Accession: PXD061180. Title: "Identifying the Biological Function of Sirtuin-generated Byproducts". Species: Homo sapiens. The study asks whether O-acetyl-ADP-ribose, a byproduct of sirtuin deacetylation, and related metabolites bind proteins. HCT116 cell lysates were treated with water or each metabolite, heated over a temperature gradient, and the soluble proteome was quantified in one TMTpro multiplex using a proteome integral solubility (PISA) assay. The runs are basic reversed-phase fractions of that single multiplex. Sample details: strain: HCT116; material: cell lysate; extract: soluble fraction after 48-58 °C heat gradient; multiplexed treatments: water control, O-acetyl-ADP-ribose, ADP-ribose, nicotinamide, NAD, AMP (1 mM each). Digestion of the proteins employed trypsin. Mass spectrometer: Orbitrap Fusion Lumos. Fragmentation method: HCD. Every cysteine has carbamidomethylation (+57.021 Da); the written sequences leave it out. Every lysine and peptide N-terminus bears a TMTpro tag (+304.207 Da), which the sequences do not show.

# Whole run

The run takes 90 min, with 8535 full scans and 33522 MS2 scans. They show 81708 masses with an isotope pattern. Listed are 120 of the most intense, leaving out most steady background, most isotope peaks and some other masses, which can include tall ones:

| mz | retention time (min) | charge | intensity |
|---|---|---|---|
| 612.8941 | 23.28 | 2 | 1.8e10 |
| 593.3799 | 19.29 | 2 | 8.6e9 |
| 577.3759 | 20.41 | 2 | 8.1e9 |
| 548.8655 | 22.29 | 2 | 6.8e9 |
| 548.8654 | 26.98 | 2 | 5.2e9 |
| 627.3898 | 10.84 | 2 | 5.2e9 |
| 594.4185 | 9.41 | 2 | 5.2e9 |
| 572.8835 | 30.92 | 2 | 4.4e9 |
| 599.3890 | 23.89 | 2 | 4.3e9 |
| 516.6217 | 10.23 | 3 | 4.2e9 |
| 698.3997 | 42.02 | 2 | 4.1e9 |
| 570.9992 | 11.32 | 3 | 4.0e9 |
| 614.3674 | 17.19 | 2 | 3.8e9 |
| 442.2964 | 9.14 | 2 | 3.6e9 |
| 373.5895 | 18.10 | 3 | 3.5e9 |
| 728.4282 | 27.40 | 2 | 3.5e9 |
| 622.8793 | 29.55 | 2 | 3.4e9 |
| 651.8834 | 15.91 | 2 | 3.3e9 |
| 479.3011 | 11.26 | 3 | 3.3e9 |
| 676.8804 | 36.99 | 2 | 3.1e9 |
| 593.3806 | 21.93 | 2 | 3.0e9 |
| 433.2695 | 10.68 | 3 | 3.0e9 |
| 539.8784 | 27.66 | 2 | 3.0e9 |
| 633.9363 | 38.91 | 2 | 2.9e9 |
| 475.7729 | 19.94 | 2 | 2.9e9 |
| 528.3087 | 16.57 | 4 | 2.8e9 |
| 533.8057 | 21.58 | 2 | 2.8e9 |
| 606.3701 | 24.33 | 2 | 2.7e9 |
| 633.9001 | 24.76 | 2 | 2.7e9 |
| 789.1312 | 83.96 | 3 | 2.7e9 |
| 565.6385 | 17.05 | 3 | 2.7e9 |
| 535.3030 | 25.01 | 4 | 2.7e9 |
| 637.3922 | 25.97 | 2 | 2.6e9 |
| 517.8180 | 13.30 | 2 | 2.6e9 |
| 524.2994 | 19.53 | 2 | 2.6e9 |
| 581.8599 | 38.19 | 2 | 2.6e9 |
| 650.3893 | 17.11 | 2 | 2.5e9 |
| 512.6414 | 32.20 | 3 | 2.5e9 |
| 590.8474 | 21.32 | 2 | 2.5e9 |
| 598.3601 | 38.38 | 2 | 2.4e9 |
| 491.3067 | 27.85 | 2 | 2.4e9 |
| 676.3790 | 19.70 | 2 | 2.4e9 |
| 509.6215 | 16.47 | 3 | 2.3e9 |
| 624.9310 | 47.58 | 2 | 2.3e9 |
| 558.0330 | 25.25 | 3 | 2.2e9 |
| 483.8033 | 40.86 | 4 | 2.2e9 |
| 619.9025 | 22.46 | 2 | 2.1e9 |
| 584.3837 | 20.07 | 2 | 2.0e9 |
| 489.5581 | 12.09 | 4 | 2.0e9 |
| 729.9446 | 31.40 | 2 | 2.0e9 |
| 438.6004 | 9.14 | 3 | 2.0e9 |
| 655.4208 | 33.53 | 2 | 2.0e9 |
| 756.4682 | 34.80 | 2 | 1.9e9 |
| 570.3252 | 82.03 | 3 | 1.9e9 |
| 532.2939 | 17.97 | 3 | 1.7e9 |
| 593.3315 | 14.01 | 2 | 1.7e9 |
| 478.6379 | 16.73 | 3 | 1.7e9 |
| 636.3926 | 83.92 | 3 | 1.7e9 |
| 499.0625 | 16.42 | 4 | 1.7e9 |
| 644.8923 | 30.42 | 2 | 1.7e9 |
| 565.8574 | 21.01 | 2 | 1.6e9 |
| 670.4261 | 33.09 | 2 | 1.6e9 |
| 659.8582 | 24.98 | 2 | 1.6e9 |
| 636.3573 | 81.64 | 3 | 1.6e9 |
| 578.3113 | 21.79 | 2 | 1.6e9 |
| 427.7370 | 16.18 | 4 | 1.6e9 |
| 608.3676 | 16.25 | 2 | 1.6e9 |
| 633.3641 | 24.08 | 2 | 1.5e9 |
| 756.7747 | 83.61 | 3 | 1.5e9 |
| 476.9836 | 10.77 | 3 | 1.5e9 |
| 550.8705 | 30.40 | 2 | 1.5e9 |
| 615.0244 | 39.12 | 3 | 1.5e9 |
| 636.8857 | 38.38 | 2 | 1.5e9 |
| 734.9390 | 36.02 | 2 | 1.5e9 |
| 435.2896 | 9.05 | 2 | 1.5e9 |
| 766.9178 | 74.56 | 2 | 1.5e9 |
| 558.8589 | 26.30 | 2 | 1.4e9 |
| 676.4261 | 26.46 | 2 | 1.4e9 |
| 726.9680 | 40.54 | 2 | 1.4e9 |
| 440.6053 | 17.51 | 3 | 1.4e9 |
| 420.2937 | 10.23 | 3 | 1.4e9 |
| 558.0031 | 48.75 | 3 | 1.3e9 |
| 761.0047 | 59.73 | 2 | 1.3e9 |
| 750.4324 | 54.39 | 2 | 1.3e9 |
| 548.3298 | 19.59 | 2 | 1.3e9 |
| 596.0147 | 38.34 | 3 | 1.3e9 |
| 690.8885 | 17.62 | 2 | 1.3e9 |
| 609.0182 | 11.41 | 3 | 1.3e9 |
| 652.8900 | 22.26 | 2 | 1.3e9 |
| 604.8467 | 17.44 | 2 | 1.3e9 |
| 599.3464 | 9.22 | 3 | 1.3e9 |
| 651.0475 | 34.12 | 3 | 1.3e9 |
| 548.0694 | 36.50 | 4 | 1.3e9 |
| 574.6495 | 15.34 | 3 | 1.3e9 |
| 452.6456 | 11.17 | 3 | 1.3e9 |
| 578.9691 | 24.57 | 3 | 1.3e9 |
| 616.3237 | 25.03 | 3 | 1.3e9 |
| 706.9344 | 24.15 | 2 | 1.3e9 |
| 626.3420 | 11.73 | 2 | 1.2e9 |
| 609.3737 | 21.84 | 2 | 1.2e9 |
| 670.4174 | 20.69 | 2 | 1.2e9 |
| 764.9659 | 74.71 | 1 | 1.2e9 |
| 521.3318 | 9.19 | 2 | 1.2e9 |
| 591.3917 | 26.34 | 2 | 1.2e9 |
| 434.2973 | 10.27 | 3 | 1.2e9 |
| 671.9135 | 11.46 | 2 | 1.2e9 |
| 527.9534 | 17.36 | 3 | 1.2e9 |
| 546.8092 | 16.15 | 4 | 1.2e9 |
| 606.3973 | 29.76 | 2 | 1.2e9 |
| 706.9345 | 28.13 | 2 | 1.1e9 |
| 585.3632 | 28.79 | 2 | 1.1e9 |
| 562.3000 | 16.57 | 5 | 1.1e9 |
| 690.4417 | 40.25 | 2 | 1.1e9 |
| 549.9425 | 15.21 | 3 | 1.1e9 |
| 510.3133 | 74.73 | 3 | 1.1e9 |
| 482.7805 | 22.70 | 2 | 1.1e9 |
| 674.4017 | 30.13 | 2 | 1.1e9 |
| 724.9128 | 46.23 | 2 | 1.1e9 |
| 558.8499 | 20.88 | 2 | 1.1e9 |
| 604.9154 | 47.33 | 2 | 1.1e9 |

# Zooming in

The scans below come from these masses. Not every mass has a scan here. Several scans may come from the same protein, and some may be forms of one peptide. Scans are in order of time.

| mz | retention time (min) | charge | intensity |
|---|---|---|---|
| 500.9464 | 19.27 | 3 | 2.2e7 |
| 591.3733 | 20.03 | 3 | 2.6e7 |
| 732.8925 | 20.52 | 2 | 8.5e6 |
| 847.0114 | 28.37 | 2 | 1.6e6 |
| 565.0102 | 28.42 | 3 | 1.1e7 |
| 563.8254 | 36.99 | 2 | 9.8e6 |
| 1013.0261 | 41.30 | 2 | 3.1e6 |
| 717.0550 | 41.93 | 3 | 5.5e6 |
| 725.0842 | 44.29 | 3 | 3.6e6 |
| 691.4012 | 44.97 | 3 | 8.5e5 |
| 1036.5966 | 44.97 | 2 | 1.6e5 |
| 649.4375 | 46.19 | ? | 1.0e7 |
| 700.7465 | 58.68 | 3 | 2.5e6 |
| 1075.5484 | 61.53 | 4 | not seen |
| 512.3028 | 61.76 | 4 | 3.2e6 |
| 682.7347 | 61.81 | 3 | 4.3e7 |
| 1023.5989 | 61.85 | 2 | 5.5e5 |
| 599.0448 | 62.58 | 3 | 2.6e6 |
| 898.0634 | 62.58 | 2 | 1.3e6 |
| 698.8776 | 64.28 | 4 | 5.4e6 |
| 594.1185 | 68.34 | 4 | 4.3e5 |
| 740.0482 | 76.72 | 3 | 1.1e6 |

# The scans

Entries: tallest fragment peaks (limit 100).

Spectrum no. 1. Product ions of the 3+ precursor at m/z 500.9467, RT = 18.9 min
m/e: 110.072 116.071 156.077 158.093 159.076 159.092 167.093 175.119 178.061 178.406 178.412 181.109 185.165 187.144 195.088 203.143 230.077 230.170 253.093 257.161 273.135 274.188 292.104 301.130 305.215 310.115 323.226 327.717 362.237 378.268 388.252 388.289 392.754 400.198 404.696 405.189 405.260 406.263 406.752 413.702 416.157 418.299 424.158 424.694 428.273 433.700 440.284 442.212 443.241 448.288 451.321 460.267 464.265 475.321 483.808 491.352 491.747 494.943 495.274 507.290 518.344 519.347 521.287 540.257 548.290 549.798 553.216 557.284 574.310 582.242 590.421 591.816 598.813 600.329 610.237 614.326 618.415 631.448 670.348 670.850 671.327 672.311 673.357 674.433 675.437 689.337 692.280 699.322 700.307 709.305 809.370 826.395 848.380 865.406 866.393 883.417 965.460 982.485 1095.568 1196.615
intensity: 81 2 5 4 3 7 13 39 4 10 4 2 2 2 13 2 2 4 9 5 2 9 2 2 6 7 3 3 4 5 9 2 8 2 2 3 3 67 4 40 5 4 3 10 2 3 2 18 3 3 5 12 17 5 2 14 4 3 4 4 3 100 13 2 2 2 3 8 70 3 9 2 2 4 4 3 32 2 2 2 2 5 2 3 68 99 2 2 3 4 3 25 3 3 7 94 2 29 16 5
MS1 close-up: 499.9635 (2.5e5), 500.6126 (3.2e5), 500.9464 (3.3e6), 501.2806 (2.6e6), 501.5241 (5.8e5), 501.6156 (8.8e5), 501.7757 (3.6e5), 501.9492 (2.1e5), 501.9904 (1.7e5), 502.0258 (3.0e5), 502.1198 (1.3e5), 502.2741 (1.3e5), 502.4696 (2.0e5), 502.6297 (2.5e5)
Labelled peaks:
110.072 → immonium H
158.093 → y1-NH3
159.092 → immonium W
167.093 → int. GH-CO
175.119 → y1
195.088 → int. GH
230.077 → int. DN
253.093 → int. HD
257.161 → y2-NH3
273.135 → int. NW-CO
274.188 → y2
301.130 → int. NW
305.215 → intact tag
310.115 → int. GHD
378.268 → a1
400.198 → int. NWV
404.696 → y6-H2O++
405.189 → y6-NH3++
406.263 → b1
406.752 → b5++
413.702 → y6++
416.157 → int. DNW
424.158 → int. GHDN
433.700 → y7-NH3++
442.212 → y7++
443.241 → y3-NH3
460.267 → y3
464.265 → b6++
491.352 → a2
491.747 → y8++
494.943 → p-H2O+++
495.274 → p-NH3+++
519.347 → b2
521.287 → b7++
548.290 → y9++
553.216 → int. HDNW
557.284 → y4-NH3
574.310 → y4
590.421 → a3
614.326 → b8++
618.415 → b3
671.327 → y5-H2O
672.311 → y5-NH3
675.437 → b4
689.337 → y5
809.370 → y6-NH3
826.395 → y6
865.406 → y7-H2O
866.393 → y7-NH3
883.417 → y7
965.460 → y8-NH3
982.485 → y8
1095.568 → y9
What it could be:
  TLVGHDNWVR (firm)
Source protein: Platelet-activating factor acetylhydrolase IB subunit beta (PAFAH1B1, P43034)

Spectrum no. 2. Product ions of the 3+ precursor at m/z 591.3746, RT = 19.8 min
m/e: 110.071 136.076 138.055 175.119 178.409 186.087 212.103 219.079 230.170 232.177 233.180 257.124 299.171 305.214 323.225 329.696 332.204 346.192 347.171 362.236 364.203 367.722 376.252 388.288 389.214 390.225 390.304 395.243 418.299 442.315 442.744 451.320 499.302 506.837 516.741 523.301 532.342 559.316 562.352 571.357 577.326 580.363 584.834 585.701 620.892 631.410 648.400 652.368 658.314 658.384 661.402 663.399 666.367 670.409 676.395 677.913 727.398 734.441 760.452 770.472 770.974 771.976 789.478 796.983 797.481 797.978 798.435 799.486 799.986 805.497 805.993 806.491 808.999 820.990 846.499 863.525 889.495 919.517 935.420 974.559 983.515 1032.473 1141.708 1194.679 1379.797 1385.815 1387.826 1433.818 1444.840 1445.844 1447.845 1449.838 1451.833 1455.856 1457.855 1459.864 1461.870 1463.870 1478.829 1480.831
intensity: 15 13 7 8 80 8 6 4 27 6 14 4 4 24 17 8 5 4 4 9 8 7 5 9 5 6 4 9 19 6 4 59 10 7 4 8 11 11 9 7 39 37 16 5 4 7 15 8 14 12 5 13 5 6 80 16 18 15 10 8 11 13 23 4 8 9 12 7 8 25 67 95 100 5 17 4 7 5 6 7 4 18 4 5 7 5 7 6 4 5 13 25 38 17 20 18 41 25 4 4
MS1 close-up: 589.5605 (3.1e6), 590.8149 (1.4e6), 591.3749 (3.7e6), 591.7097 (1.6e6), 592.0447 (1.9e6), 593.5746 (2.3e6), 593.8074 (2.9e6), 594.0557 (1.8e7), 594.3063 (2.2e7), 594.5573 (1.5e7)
Labelled peaks:
305.214 → intact tag
390.304 → a1
418.299 → b1
442.315 → y2++
451.320 → y1
506.837 → y3++
532.342 → b2
562.352 → y4-H2O++
571.357 → y4++
585.701 → p-NH3+++
620.892 → y5++
631.410 → b3
661.402 → b6++
677.913 → y6++
760.452 → b4
889.495 → b5
1141.708 → y4
What it could be:
  LNVEEKK (good)
Source protein: Ras GTPase-activating protein-binding protein 1 (G3BP1, Q13283) (or a close relative)

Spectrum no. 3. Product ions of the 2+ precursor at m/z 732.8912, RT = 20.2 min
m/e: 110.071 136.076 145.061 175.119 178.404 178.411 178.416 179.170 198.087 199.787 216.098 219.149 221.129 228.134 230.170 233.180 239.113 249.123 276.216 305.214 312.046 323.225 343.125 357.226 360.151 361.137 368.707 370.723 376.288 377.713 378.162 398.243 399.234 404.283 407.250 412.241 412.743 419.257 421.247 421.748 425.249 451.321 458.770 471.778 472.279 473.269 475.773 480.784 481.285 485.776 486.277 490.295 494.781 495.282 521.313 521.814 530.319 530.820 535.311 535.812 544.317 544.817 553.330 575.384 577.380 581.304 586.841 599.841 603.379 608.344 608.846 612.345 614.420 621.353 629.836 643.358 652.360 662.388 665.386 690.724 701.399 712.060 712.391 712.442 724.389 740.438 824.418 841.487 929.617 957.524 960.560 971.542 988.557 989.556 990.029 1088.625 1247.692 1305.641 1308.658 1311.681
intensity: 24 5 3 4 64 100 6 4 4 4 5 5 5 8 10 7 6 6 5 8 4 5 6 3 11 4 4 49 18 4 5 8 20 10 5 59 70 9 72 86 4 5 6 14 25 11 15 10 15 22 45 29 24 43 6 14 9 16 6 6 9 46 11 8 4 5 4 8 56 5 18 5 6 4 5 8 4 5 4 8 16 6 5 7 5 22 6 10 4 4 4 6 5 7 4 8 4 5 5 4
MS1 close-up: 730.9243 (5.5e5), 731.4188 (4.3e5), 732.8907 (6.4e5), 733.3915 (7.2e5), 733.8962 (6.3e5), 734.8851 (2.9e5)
Labelled peaks:
110.071 → immonium H
145.061 → y2-H2O
305.214 → intact tag
360.151 → y4-H2O
361.137 → y4-NH3
378.162 → y4
412.241 → b5-H2O++
419.257 → b1
421.247 → b5++
473.269 → b2-NH3
485.776 → b6-H2O++
490.295 → b2
494.781 → b6++
535.311 → b7-H2O++
535.812 → b7-H2O++ M+1
544.317 → b7++
575.384 → a3
603.379 → b3
608.344 → b8++
712.442 → a4
740.438 → b4
841.487 → b5
960.560 → a6
988.557 → b6
What it could be:
  NAIHTFVQSGS (firm)
Source protein: Catalase (CAT, P04040)

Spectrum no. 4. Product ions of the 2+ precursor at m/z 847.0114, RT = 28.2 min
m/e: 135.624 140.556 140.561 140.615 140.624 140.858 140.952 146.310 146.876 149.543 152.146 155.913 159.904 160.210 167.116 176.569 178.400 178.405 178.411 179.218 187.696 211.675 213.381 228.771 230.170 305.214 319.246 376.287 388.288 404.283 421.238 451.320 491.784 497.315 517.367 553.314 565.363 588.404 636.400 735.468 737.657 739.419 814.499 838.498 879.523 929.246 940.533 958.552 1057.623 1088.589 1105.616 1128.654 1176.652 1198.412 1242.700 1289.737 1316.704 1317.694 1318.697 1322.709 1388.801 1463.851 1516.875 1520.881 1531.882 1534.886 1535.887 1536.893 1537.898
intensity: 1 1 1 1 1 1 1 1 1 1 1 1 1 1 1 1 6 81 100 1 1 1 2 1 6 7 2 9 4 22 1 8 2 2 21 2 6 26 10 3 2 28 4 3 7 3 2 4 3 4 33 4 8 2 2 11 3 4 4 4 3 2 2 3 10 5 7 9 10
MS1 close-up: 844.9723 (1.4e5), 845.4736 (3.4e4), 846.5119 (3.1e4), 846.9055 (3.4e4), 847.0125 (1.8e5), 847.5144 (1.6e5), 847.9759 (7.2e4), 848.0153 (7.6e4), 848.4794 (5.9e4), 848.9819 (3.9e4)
Labelled peaks:
305.214 → intact tag
376.287 → a1
404.283 → b1
451.320 → y1
517.367 → b2
553.314 → y8++
565.363 → y2
588.404 → b3
636.400 → y3
735.468 → y4
814.499 → b5
838.498 → p-NH3++
879.523 → y6
958.552 → b7
1057.623 → b8
1088.589 → y8-NH3
1105.616 → y8
1128.654 → b9
1176.652 → y9
1242.700 → b10
1289.737 → y10
What it could be:
  VLAPEGSVANK (firm)
Source protein: Ras GTPase-activating protein-binding protein 1 (G3BP1, Q13283)

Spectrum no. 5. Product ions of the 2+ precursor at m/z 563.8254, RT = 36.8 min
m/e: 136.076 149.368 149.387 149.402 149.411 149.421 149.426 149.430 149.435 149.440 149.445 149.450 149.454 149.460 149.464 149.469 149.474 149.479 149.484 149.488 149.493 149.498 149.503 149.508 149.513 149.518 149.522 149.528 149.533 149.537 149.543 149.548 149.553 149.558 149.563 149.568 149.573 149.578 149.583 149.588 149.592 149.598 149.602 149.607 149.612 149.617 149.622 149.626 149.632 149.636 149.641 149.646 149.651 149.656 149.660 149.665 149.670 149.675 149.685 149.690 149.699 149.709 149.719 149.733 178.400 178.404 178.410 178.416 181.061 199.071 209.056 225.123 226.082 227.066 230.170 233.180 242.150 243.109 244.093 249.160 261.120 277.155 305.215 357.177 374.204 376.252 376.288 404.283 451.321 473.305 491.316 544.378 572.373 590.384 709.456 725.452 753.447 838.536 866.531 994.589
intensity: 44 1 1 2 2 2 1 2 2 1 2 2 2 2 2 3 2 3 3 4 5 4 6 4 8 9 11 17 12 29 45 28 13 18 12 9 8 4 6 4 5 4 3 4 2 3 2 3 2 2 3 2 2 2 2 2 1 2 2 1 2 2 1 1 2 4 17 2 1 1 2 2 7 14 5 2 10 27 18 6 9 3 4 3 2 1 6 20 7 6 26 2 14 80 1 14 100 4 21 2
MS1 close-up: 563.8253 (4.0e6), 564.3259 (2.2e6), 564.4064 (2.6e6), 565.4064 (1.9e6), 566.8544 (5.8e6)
Labelled peaks:
136.076 → immonium Y
242.150 → int. LQ
243.109 → y2-H2O
244.093 → y2-NH3
249.160 → int. YL-CO
261.120 → y2
277.155 → int. YL
305.215 → intact tag
357.177 → y3-NH3
374.204 → y3
376.288 → a1
404.283 → b1
473.305 → b2-H2O
491.316 → b2
572.373 → b3-H2O
590.384 → b3
725.452 → a4
753.447 → b4
838.536 → a5
866.531 → b5
994.589 → b6
What it could be:
  VSVYLQN (firm)
Source protein: COP9 signalosome complex subunit 1 (GPS1, Q13098)

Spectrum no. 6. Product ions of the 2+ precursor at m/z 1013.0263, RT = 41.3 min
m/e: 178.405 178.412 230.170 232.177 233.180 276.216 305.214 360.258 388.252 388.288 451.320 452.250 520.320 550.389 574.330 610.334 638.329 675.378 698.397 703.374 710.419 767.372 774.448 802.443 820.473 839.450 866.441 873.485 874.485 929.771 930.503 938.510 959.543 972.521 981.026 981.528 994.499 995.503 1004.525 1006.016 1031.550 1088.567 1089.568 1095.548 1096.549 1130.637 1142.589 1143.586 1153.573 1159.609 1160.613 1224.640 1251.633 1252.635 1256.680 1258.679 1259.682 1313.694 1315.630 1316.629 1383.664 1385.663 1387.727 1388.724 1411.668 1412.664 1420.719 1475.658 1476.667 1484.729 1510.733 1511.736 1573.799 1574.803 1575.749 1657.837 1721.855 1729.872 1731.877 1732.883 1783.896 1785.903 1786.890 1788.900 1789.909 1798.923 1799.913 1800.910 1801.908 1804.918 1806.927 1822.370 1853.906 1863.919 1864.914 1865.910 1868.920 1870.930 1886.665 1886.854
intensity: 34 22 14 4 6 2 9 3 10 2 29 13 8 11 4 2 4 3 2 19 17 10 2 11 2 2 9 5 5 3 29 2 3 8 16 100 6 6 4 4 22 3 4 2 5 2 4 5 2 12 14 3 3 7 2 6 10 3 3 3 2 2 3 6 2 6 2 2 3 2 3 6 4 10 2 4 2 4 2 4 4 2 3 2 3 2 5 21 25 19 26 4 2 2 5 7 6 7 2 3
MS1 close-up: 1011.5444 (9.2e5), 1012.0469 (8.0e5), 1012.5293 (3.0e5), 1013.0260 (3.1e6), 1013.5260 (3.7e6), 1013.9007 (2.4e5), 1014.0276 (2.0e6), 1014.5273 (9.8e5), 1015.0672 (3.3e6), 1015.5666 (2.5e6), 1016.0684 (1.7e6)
Labelled peaks:
305.214 → intact tag
451.320 → y1
452.250 → b1
550.389 → y2
574.330 → b2-CH4SO
610.334 → a2
638.329 → b2
703.374 → b3-CH4SO
710.419 → y3
767.372 → b3
802.443 → b4-CH4SO
866.441 → b4
873.485 → y4
874.485 → y4 M+1
930.503 → y5
981.026 → p-CH4SO++
994.499 → b5
995.503 → b5 M+1
1031.550 → y6
1088.567 → b7-CH4SO
1089.568 → b7-CH4SO M+1
1095.548 → b6
1142.589 → y7-NH3
1143.586 → y7-NH3 M+1
1159.609 → y7
1160.613 → y7 M+1
1251.633 → b8-CH4SO
1258.679 → y8
1315.630 → b8
1316.629 → b8 M+1
1387.727 → y9
1411.668 → b9-CH4SO
1475.658 → b9
1476.667 → b9 M+1
1510.733 → b10-CH4SO
1573.799 → y10
What it could be:
  M[Oxidation]WEVQTGYCVK (firm)
Source protein: Platelet-activating factor acetylhydrolase IB subunit beta (PAFAH1B1, P43034)

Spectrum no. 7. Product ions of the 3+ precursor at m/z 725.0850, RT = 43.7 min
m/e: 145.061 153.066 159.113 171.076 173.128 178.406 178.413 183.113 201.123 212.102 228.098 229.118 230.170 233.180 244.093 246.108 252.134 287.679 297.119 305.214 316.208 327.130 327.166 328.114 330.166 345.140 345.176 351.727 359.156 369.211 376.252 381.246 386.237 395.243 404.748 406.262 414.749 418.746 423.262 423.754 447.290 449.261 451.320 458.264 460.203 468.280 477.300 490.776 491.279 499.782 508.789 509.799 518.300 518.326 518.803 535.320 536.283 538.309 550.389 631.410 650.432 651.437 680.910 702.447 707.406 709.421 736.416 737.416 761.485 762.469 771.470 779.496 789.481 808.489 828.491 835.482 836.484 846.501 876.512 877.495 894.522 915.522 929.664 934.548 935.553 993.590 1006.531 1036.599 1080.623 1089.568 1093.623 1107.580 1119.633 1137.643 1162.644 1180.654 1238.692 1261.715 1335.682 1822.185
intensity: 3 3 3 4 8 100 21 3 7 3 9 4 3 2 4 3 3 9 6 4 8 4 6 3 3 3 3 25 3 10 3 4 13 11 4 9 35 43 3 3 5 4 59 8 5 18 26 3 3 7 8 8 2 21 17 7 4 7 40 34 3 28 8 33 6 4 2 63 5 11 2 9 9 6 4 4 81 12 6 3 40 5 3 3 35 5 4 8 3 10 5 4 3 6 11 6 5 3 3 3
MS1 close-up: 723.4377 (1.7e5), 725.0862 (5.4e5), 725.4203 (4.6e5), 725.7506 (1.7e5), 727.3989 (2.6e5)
Labelled peaks:
145.061 → int. GS
173.128 → int. VT-CO
183.113 → int. VT-H2O
201.123 → int. VT
228.098 → int. TGS-H2O
244.093 → int. DQ
246.108 → int. TGS
305.214 → intact tag
327.130 → int. DQT-H2O
345.140 → int. DQT
345.176 → int. VTGS
359.156 → int. GSVD
381.246 → y4-H2O++
406.262 → b1
451.320 → y1
477.300 → b2
550.389 → y2
651.437 → y3
709.421 → a4
737.416 → b4
761.485 → y4-H2O
762.469 → y4-NH3
779.496 → y4
808.489 → a5
836.484 → b5
876.512 → y5-H2O
877.495 → y5-NH3
894.522 → y5
935.553 → b6
993.590 → y6
1036.599 → b7
1080.623 → y7
1093.623 → b8
1119.633 → y8-H2O
1137.643 → y8
1162.644 → b9-H2O
1180.654 → b9
1238.692 → y9
1261.715 → b10-H2O
What it could be:
  TAPYVVTGSVDQTVK (firm)
Source protein: Platelet-activating factor acetylhydrolase IB subunit beta (PAFAH1B1, P43034)

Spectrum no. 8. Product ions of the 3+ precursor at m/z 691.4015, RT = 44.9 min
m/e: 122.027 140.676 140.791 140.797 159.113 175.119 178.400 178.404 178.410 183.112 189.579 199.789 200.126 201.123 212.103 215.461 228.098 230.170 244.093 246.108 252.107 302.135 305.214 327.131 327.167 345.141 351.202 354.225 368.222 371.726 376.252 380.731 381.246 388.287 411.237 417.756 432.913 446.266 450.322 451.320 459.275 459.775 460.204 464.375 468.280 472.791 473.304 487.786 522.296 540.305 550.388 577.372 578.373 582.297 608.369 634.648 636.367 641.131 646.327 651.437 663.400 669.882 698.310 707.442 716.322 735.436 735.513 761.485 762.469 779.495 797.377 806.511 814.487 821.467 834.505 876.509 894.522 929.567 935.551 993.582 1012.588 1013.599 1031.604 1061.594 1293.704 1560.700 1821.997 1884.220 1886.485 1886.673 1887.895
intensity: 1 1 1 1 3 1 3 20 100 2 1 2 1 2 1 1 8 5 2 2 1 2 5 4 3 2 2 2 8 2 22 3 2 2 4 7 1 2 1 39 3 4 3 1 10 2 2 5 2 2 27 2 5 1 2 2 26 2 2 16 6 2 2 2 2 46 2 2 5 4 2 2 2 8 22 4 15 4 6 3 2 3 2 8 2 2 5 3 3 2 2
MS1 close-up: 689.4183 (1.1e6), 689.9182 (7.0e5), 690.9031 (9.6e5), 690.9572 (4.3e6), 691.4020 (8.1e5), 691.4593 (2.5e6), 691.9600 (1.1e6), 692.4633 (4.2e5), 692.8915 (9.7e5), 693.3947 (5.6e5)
Compared with scan 7, the neutral mass is about 101.05 Da lighter. Recurring here: scan 7's y1, y2, y3, y4, y5 and y6. Shifted by that mass: scan 7's b2 to 376.252 (b1 here), b4 to 636.367 (b3 here), b5 to 735.436 (b4 here), b6 to 834.505 (b5 here), b7 to 935.551 (b6 here).
Labelled peaks:
183.112 → int. VT-H2O
201.123 → int. VT
228.098 → int. TGS-H2O
244.093 → int. DQ
246.108 → int. TGS
302.135 → int. SVD
305.214 → intact tag
327.131 → int. DQT-H2O
345.141 → int. DQT
376.252 → b1
381.246 → y4-H2O++
451.320 → y1
473.304 → b2
550.388 → y2
608.369 → a3
636.367 → b3
651.437 → y3
707.442 → a4
735.436 → b4
761.485 → y4-H2O
762.469 → y4-NH3
779.495 → y4
806.511 → a5
834.505 → b5
876.509 → y5-H2O
894.522 → y5
935.551 → b6
993.582 → y6
1061.594 → b8-H2O
1293.704 → b10
What it could be:
  APYVVTGSVDQTVK (firm)
Source protein: Platelet-activating factor acetylhydrolase IB subunit beta (PAFAH1B1, P43034)

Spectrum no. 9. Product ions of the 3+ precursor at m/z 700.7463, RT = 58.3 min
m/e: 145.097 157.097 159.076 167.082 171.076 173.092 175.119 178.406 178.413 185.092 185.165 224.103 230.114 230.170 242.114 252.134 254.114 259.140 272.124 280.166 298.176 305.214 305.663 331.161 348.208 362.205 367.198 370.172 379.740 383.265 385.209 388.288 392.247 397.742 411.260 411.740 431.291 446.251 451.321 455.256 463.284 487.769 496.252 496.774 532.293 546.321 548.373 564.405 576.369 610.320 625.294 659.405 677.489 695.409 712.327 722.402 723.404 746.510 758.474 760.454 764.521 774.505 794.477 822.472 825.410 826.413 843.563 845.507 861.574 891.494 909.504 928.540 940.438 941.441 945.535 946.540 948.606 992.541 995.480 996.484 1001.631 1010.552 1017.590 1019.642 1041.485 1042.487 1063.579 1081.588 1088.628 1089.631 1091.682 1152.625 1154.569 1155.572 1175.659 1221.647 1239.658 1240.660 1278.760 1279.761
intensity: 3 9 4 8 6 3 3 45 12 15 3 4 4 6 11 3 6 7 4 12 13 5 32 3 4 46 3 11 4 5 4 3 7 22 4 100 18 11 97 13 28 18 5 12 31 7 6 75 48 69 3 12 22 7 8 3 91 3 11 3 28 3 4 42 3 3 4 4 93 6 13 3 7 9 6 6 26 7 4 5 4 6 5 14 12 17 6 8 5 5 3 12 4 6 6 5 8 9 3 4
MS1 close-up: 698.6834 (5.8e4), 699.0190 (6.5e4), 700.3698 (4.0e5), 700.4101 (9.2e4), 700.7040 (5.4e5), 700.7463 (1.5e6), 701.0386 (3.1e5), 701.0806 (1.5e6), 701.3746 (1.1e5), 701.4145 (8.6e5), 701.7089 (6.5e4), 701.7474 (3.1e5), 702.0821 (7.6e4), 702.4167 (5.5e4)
Labelled peaks:
145.097 → int. TA-CO
157.097 → int. SP-CO
159.076 → int. AS
167.082 → int. SP-H2O
173.092 → int. TA
185.092 → int. SP
230.114 → int. AAS
254.114 → int. SPS-H2O
272.124 → int. SPS
280.166 → int. PSL-H2O
298.176 → int. PSL
305.214 → intact tag
331.161 → int. STAA
385.209 → int. SPSL
392.247 → b1
411.260 → int. PSLI
431.291 → y5++
451.321 → y1
463.284 → b2
546.321 → b3-CH4SO
564.405 → y2
610.320 → b3
659.405 → b4-CH4SO
677.489 → y3
695.409 → a4
723.404 → b4
746.510 → y4-H2O
758.474 → b5-CH4SO
764.521 → y4
794.477 → a5
822.472 → b5
843.563 → y5-H2O
845.507 → b6-CH4SO
861.574 → y5
891.494 → b6-H2O
909.504 → b6
948.606 → y6
992.541 → b7-H2O
1001.631 → y7-H2O
1010.552 → b7
1017.590 → b8-CH4SO
1019.642 → y7
1063.579 → b8-H2O
1081.588 → b8
1088.628 → b9-CH4SO
1089.631 → b9-CH4SO M+1
1152.625 → b9
1175.659 → b10-CH4SO
1221.647 → b10-H2O
1239.658 → b10
1240.660 → b10 M+1
1278.760 → y10
1279.761 → y10 M+1
What it could be:
  SAM[Oxidation]LVSTAASPSLIK (firm)
Source protein: Lamina-associated polypeptide 2, isoform alpha (TMPO, P42166)

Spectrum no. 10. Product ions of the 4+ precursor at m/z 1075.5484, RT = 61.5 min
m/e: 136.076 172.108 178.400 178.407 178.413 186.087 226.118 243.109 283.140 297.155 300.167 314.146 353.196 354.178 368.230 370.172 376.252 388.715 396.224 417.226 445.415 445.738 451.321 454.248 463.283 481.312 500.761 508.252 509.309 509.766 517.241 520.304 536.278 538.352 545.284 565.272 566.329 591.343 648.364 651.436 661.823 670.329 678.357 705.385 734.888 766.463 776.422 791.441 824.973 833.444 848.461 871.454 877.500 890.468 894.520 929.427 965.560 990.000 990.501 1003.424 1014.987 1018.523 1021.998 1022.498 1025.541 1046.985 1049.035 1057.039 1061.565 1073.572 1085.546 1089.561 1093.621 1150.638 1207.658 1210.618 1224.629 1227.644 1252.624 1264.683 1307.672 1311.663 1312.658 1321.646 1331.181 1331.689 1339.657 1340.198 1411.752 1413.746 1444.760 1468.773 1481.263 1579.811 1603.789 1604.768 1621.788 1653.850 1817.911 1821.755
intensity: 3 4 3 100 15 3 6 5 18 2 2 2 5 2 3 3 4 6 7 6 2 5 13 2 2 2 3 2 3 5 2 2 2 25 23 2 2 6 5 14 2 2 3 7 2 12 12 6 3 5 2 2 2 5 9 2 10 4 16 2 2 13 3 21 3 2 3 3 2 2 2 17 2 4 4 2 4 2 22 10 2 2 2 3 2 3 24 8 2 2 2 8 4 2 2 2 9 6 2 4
Labelled peaks:
136.076 → immonium Y
186.087 → int. GQ
226.118 → int. QP
243.109 → int. GGQ
283.140 → int. PGQ
297.155 → int. PQA
314.146 → int. AGGQ
354.178 → int. QPQ
370.172 → int. SPGQ
376.252 → b1
396.224 → int. PQGL
451.321 → y1
463.283 → b2
508.252 → int. PGQPQ
509.309 → int. PQGLL
517.241 → int. PQAYG
520.304 → b3
538.352 → y2
565.272 → int. PGQPQG
566.329 → int. PQGLLG
591.343 → b4
648.364 → b5
651.436 → y3
705.385 → b6
734.888 → y12++
766.463 → y4
776.422 → b7
833.444 → b8
877.500 → y5-NH3
890.468 → b9
894.520 → y5
965.560 → y6
1018.523 → b10
1057.039 → y18++
1061.565 → a11
1085.546 → y19++
1089.561 → b11
1093.621 → y7
1150.638 → y8
1207.658 → y9
1224.629 → a12
1252.624 → b12
1264.683 → y10
1311.663 → a13
1312.658 → a13 M+1
1321.646 → b13-H2O
1331.181 → y24-NH3++
1331.689 → y24-NH3++ M+1
1339.657 → b13
1411.752 → y11
1468.773 → y12
1579.811 → y13-NH3
1603.789 → b16-H2O
1604.768 → b16-NH3
1621.788 → b16
1653.850 → y14
1817.911 → y35-NH3++
What it could be:
  ASGAGGAGGQAYSPGQPQGLLGPQAYGQGFGGGQAQDLSK (firm)
Source protein: Proline-rich protein 12 (PRR12, Q9ULL5)

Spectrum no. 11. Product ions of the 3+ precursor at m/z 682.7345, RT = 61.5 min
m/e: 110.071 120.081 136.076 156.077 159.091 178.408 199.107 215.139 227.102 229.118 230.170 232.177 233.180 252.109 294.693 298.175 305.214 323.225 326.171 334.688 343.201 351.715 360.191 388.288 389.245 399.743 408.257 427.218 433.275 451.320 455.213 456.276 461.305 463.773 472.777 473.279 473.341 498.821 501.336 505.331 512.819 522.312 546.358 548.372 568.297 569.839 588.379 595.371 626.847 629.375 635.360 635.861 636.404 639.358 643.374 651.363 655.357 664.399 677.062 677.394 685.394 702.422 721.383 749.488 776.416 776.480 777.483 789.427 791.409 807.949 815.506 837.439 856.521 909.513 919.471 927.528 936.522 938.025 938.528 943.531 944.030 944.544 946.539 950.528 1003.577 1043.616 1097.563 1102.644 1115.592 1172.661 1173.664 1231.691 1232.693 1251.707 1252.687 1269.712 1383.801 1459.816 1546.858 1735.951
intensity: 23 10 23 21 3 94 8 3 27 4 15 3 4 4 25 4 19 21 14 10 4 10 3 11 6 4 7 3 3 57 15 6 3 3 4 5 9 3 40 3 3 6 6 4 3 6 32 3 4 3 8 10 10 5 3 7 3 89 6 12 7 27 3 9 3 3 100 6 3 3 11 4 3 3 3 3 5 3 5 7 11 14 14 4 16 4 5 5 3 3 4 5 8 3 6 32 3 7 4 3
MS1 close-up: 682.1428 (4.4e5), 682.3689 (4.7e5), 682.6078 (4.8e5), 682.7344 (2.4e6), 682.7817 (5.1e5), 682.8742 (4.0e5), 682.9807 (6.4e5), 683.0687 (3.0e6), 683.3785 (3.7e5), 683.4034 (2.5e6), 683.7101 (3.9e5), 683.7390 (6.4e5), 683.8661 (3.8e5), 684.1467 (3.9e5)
Labelled peaks:
110.071 → immonium H
136.076 → immonium Y
199.107 → int. PE-CO
227.102 → int. PE
229.118 → int. EV
252.109 → int. NH
294.693 → y2++
305.214 → intact tag
326.171 → int. PEV
343.201 → y3-NH3++
351.715 → y3++
399.743 → y4-NH3++
408.257 → y4++
451.320 → y1
455.213 → int. PEVE
463.773 → y5-H2O++
472.777 → y5++
473.279 → int. VYIP
473.341 → a2
501.336 → b2
522.312 → y6++
568.297 → int. PEVEL
588.379 → y2
626.847 → y8-NH3++
635.360 → y8++
635.861 → y8++ M+1
636.404 → a3
664.399 → b3
677.062 → p-NH3+++
677.394 → p-NH3+++ M+1
685.394 → y3-NH3
702.422 → y3
749.488 → a4
777.483 → b4
815.506 → y4
856.521 → b5-H2O
927.528 → y5-NH3
944.544 → y5
1003.577 → b6
1043.616 → y6
1102.644 → b7
1172.661 → y7
1173.664 → y7 M+1
1231.691 → b8
1232.693 → b8 M+1
1251.707 → y8-H2O
1252.687 → y8-NH3
1269.712 → y8
What it could be:
  PVYIPEVELNHK (firm)
Source protein: E3 ubiquitin/ISG15 ligase TRIM25 (TRIM25, Q14258)

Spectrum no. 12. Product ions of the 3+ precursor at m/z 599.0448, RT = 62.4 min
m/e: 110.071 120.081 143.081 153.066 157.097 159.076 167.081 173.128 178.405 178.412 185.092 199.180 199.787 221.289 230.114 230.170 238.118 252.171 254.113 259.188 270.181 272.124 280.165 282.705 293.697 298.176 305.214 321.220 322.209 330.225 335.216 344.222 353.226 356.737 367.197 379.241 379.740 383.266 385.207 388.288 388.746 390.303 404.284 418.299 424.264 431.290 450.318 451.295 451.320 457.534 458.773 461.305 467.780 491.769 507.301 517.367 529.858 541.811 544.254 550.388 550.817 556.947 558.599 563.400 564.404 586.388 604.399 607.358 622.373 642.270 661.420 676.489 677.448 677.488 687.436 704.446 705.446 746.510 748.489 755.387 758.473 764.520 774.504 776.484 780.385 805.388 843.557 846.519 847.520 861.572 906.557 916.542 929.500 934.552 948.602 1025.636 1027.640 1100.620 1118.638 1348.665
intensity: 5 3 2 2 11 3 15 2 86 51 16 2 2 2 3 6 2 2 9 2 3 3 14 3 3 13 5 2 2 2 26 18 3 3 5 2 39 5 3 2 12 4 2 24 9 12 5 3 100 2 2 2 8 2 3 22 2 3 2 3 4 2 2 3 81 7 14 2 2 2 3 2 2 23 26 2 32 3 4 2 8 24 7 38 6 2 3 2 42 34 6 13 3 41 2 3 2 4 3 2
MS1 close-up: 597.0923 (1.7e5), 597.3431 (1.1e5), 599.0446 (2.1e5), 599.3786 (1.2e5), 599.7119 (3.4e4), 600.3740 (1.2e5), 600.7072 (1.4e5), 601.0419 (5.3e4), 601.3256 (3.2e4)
Relative to scan 9, this peptide measures about 305.10 Da lighter. Recurring here: that scan's y1, y2, y3, y4, y5, y5++ and y6. Moved by the same mass: that scan's b4 to 418.299 (b1 here), b5 to 517.367 (b2 here), b6 to 604.399 (b3 here), b7 to 705.446 (b4 here), b8 to 776.484 (b5 here).
Labelled peaks:
143.081 → int. AA
157.097 → int. SP-CO
159.076 → int. AS
167.081 → int. SP-H2O
185.092 → int. SP
230.114 → int. AAS
254.113 → int. SPS-H2O
272.124 → int. SPS
280.165 → int. PSL-H2O
282.705 → y2++
298.176 → int. PSL
305.214 → intact tag
385.207 → int. SPSL
390.303 → a1
418.299 → b1
431.290 → y5++
451.320 → y1
517.367 → b2
564.404 → y2
586.388 → b3-H2O
604.399 → b3
677.448 → a4
677.488 → y3
687.436 → b4-H2O
705.446 → b4
746.510 → y4-H2O
748.489 → a5
758.473 → b5-H2O
764.520 → y4
776.484 → b5
843.557 → y5-H2O
847.520 → b6
861.572 → y5
906.557 → a7
916.542 → b7-H2O
934.552 → b7
948.602 → y6
1100.620 → b9-H2O
1118.638 → b9
What it could be:
  LVSTAASPSLIK (firm)
Source protein: Lamina-associated polypeptide 2, isoform alpha (TMPO, P42166)

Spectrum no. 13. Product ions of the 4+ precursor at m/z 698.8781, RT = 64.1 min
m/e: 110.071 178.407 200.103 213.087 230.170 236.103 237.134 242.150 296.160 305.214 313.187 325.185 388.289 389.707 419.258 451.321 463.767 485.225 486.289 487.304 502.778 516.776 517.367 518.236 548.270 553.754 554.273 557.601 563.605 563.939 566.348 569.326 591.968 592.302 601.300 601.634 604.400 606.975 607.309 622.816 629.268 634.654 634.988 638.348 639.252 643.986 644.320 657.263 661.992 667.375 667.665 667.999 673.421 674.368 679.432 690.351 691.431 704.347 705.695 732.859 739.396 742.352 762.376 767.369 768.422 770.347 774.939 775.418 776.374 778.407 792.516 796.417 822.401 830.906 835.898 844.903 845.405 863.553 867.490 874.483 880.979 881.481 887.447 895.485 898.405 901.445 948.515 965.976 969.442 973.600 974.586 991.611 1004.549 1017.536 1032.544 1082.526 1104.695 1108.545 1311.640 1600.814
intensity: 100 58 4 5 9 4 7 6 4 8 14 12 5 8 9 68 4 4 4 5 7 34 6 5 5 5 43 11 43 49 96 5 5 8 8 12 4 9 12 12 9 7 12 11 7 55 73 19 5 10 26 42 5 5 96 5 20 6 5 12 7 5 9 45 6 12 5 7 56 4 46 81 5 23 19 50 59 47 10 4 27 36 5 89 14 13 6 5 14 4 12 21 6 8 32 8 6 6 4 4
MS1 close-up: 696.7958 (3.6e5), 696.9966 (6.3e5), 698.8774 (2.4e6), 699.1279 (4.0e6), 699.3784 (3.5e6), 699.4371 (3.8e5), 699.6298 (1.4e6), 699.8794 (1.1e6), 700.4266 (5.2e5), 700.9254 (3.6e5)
Labelled peaks:
110.071 → immonium H
200.103 → int. QA
213.087 → int. PD
237.134 → int. VH
242.150 → int. IQ
305.214 → intact tag
313.187 → int. IQA
419.258 → b1
451.321 → y1
487.304 → y6-H2O++
516.776 → b6++
563.605 → b12+++
563.939 → b12+++ M+1
566.348 → y2
601.300 → b13+++
601.634 → b13+++ M+1
622.816 → b8++
643.986 → b14+++
644.320 → b14+++ M+1
657.263 → int. PDYGSH
667.375 → b3
667.665 → b15+++
667.999 → b15+++ M+1
679.432 → y3
704.347 → b9++
732.859 → b10++
767.369 → b11-H2O++
768.422 → a4
774.939 → y11++
776.374 → b11++
778.407 → b4-H2O
792.516 → y4
796.417 → b4
835.898 → b12-H2O++
844.903 → b12++
845.405 → b12++ M+1
863.553 → y5
867.490 → a5
880.979 → y13++
881.481 → y13++ M+1
895.485 → b5
901.445 → b13++
973.600 → y6-H2O
974.586 → y6-NH3
991.611 → y6
1004.549 → a6
1032.544 → b6
1104.695 → y7
What it could be:
  NFTEVHPDYGSHIQALLDK (firm)
Source protein: Catalase (CAT, P04040)

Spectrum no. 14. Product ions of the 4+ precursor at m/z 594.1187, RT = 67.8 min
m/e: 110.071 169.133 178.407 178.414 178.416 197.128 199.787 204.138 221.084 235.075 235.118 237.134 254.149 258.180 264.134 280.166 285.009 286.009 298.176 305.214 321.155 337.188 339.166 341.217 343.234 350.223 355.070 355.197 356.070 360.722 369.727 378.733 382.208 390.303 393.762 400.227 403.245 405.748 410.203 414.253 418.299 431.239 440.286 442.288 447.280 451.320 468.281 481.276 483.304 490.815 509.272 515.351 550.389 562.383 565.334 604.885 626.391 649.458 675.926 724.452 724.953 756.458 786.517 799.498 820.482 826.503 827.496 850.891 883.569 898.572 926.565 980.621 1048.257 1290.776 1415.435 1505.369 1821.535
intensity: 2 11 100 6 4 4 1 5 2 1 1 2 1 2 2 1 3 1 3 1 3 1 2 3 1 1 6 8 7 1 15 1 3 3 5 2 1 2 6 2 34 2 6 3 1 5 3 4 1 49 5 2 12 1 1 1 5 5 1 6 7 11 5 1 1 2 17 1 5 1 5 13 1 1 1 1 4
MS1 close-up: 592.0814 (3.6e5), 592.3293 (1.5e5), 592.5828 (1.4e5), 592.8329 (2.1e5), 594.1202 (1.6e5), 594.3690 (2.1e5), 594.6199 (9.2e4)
Labelled peaks:
110.071 → immonium H
169.133 → int. VP-CO
197.128 → int. VP
235.118 → int. PH
237.134 → int. HV
280.166 → int. PVT-H2O
298.176 → int. PVT
305.214 → intact tag
339.166 → int. PPSG
355.197 → int. PVTG
390.303 → a1
393.762 → y4++
410.203 → int. PPSGA
418.299 → b1
431.239 → int. PPHV
442.288 → y5++
451.320 → y1
468.281 → int. PVTGI
483.304 → y11+++
490.815 → y6++
509.272 → int. PPSGAV
515.351 → b2
550.389 → y2
565.334 → int. PVTGIP
626.391 → y9++
649.458 → y3
675.926 → y10++
724.452 → y11++
724.953 → y11++ M+1
756.458 → b5
786.517 → y4
799.498 → a6
827.496 → b6
883.569 → y5
898.572 → a7
926.565 → b7
980.621 → y6
What it could be:
  LPPSGAVPVTGIPPHVVK (firm)
Source protein: Ras GTPase-activating protein-binding protein 1 (G3BP1, Q13283)

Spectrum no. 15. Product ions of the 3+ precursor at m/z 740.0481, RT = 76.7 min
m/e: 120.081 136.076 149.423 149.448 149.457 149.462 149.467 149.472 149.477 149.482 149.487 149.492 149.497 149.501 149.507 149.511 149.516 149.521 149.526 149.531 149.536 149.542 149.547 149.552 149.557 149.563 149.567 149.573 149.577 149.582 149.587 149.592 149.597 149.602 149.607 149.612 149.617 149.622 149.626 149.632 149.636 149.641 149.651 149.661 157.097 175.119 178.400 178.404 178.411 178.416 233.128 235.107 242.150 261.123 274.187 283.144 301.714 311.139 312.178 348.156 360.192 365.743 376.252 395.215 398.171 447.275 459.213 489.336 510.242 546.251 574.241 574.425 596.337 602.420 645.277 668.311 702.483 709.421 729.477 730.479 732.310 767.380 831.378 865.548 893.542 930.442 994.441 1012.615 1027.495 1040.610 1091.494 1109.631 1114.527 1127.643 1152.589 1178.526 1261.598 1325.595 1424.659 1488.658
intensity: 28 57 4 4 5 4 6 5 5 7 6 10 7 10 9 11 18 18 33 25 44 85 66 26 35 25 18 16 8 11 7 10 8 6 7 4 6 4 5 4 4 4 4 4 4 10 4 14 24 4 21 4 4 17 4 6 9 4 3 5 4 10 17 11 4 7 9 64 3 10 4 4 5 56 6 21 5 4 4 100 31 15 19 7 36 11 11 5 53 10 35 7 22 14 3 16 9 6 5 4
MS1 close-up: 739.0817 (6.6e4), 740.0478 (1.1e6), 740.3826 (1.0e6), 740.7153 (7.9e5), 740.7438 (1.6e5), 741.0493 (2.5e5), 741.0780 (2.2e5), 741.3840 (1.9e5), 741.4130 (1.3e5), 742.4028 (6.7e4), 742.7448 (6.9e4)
Labelled peaks:
120.081 → immonium F
136.076 → immonium Y
175.119 → y1
312.178 → y2
348.156 → int. SPY
360.192 → int. PYV
376.252 → b1
395.215 → y3-CH4SO
398.171 → int. YFS
459.213 → y3
489.336 → b2
510.242 → y4-CH4SO
546.251 → y9++
574.241 → y4
574.425 → a3
602.420 → b3
645.277 → y5
668.311 → y6-CH4SO
702.483 → a4
730.479 → b4
732.310 → y6
767.380 → y7-CH4SO
831.378 → y7
865.548 → a5
893.542 → b5
930.442 → y8-CH4SO
994.441 → y8
1012.615 → a6
1027.495 → y9-CH4SO
1040.610 → b6
1091.494 → y9
1109.631 → b7-H2O
1114.527 → y10-CH4SO
1127.643 → b7
1178.526 → y10
1261.598 → y11-CH4SO
1325.595 → y11
1424.659 → y12-CH4SO
1488.658 → y12
What it could be:
  ALIQYFSPYVSADM[Oxidation]HR (firm)
Source protein: COP9 signalosome complex subunit 1 (GPS1, Q13098)

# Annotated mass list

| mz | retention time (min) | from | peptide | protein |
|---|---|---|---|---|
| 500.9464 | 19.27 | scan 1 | TLVGHDNWVR | PAFAH1B1 |
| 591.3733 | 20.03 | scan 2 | LNVEEKK | G3BP1 (or a close relative) |
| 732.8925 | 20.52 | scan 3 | NAIHTFVQSGS | CAT |
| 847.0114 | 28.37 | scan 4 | VLAPEGSVANK | G3BP1 |
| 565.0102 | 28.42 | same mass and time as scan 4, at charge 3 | VLAPEGSVANK | G3BP1 |
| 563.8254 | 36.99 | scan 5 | VSVYLQN | GPS1 |
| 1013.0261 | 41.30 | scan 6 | M[Oxidation]WEVQTGYCVK | PAFAH1B1 |
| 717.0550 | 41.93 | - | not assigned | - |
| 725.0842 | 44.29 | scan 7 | TAPYVVTGSVDQTVK | PAFAH1B1 |
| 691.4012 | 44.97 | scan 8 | APYVVTGSVDQTVK | PAFAH1B1 |
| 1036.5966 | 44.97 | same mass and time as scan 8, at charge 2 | APYVVTGSVDQTVK | PAFAH1B1 |
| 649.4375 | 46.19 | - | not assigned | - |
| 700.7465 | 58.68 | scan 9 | SAM[Oxidation]LVSTAASPSLIK | TMPO |
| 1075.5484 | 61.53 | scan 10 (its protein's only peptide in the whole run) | ASGAGGAGGQAYSPGQPQGLLGPQAYGQGFGGGQAQDLSK | PRR12 (rests on one peptide) |
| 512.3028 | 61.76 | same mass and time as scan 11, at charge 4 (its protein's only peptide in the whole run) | PVYIPEVELNHK | TRIM25 (rests on one peptide) |
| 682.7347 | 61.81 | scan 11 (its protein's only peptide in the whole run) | PVYIPEVELNHK | TRIM25 (rests on one peptide) |
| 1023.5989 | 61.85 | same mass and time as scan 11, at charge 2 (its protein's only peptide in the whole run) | PVYIPEVELNHK | TRIM25 (rests on one peptide) |
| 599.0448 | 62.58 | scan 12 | LVSTAASPSLIK | TMPO |
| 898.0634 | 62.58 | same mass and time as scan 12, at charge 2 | LVSTAASPSLIK | TMPO |
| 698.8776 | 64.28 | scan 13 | NFTEVHPDYGSHIQALLDK | CAT |
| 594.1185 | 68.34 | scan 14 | LPPSGAVPVTGIPPHVVK | G3BP1 |
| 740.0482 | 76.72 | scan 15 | ALIQYFSPYVSADM[Oxidation]HR | GPS1 |

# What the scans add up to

- Scans 1, 6, 7 and 8: 4 peptides of Platelet-activating factor acetylhydrolase IB subunit beta (PAFAH1B1, P43034). These scans cover residues 218-228, 333-342 and 391-405 of its 410 residues.
- Scans 2, 4 and 14: 3 peptides of Ras GTPase-activating protein-binding protein 1 (G3BP1, Q13283). These scans cover residues 113-123, 259-276 and 408-414 of its 466 residues. 1 of the peptides could also come from a close relative.
- Scans 3 and 13: 2 peptides of Catalase (CAT, P04040). These scans cover residues 481-499 and 507-517 of its 527 residues.
- Scans 5 and 15: 2 peptides of COP9 signalosome complex subunit 1 (GPS1, Q13098). These scans cover residues 208-214 and 373-388 of its 491 residues.
- Scans 9 and 12: 2 peptides of Lamina-associated polypeptide 2, isoform alpha (TMPO, P42166). These scans cover residues 301-315 of its 694 residues.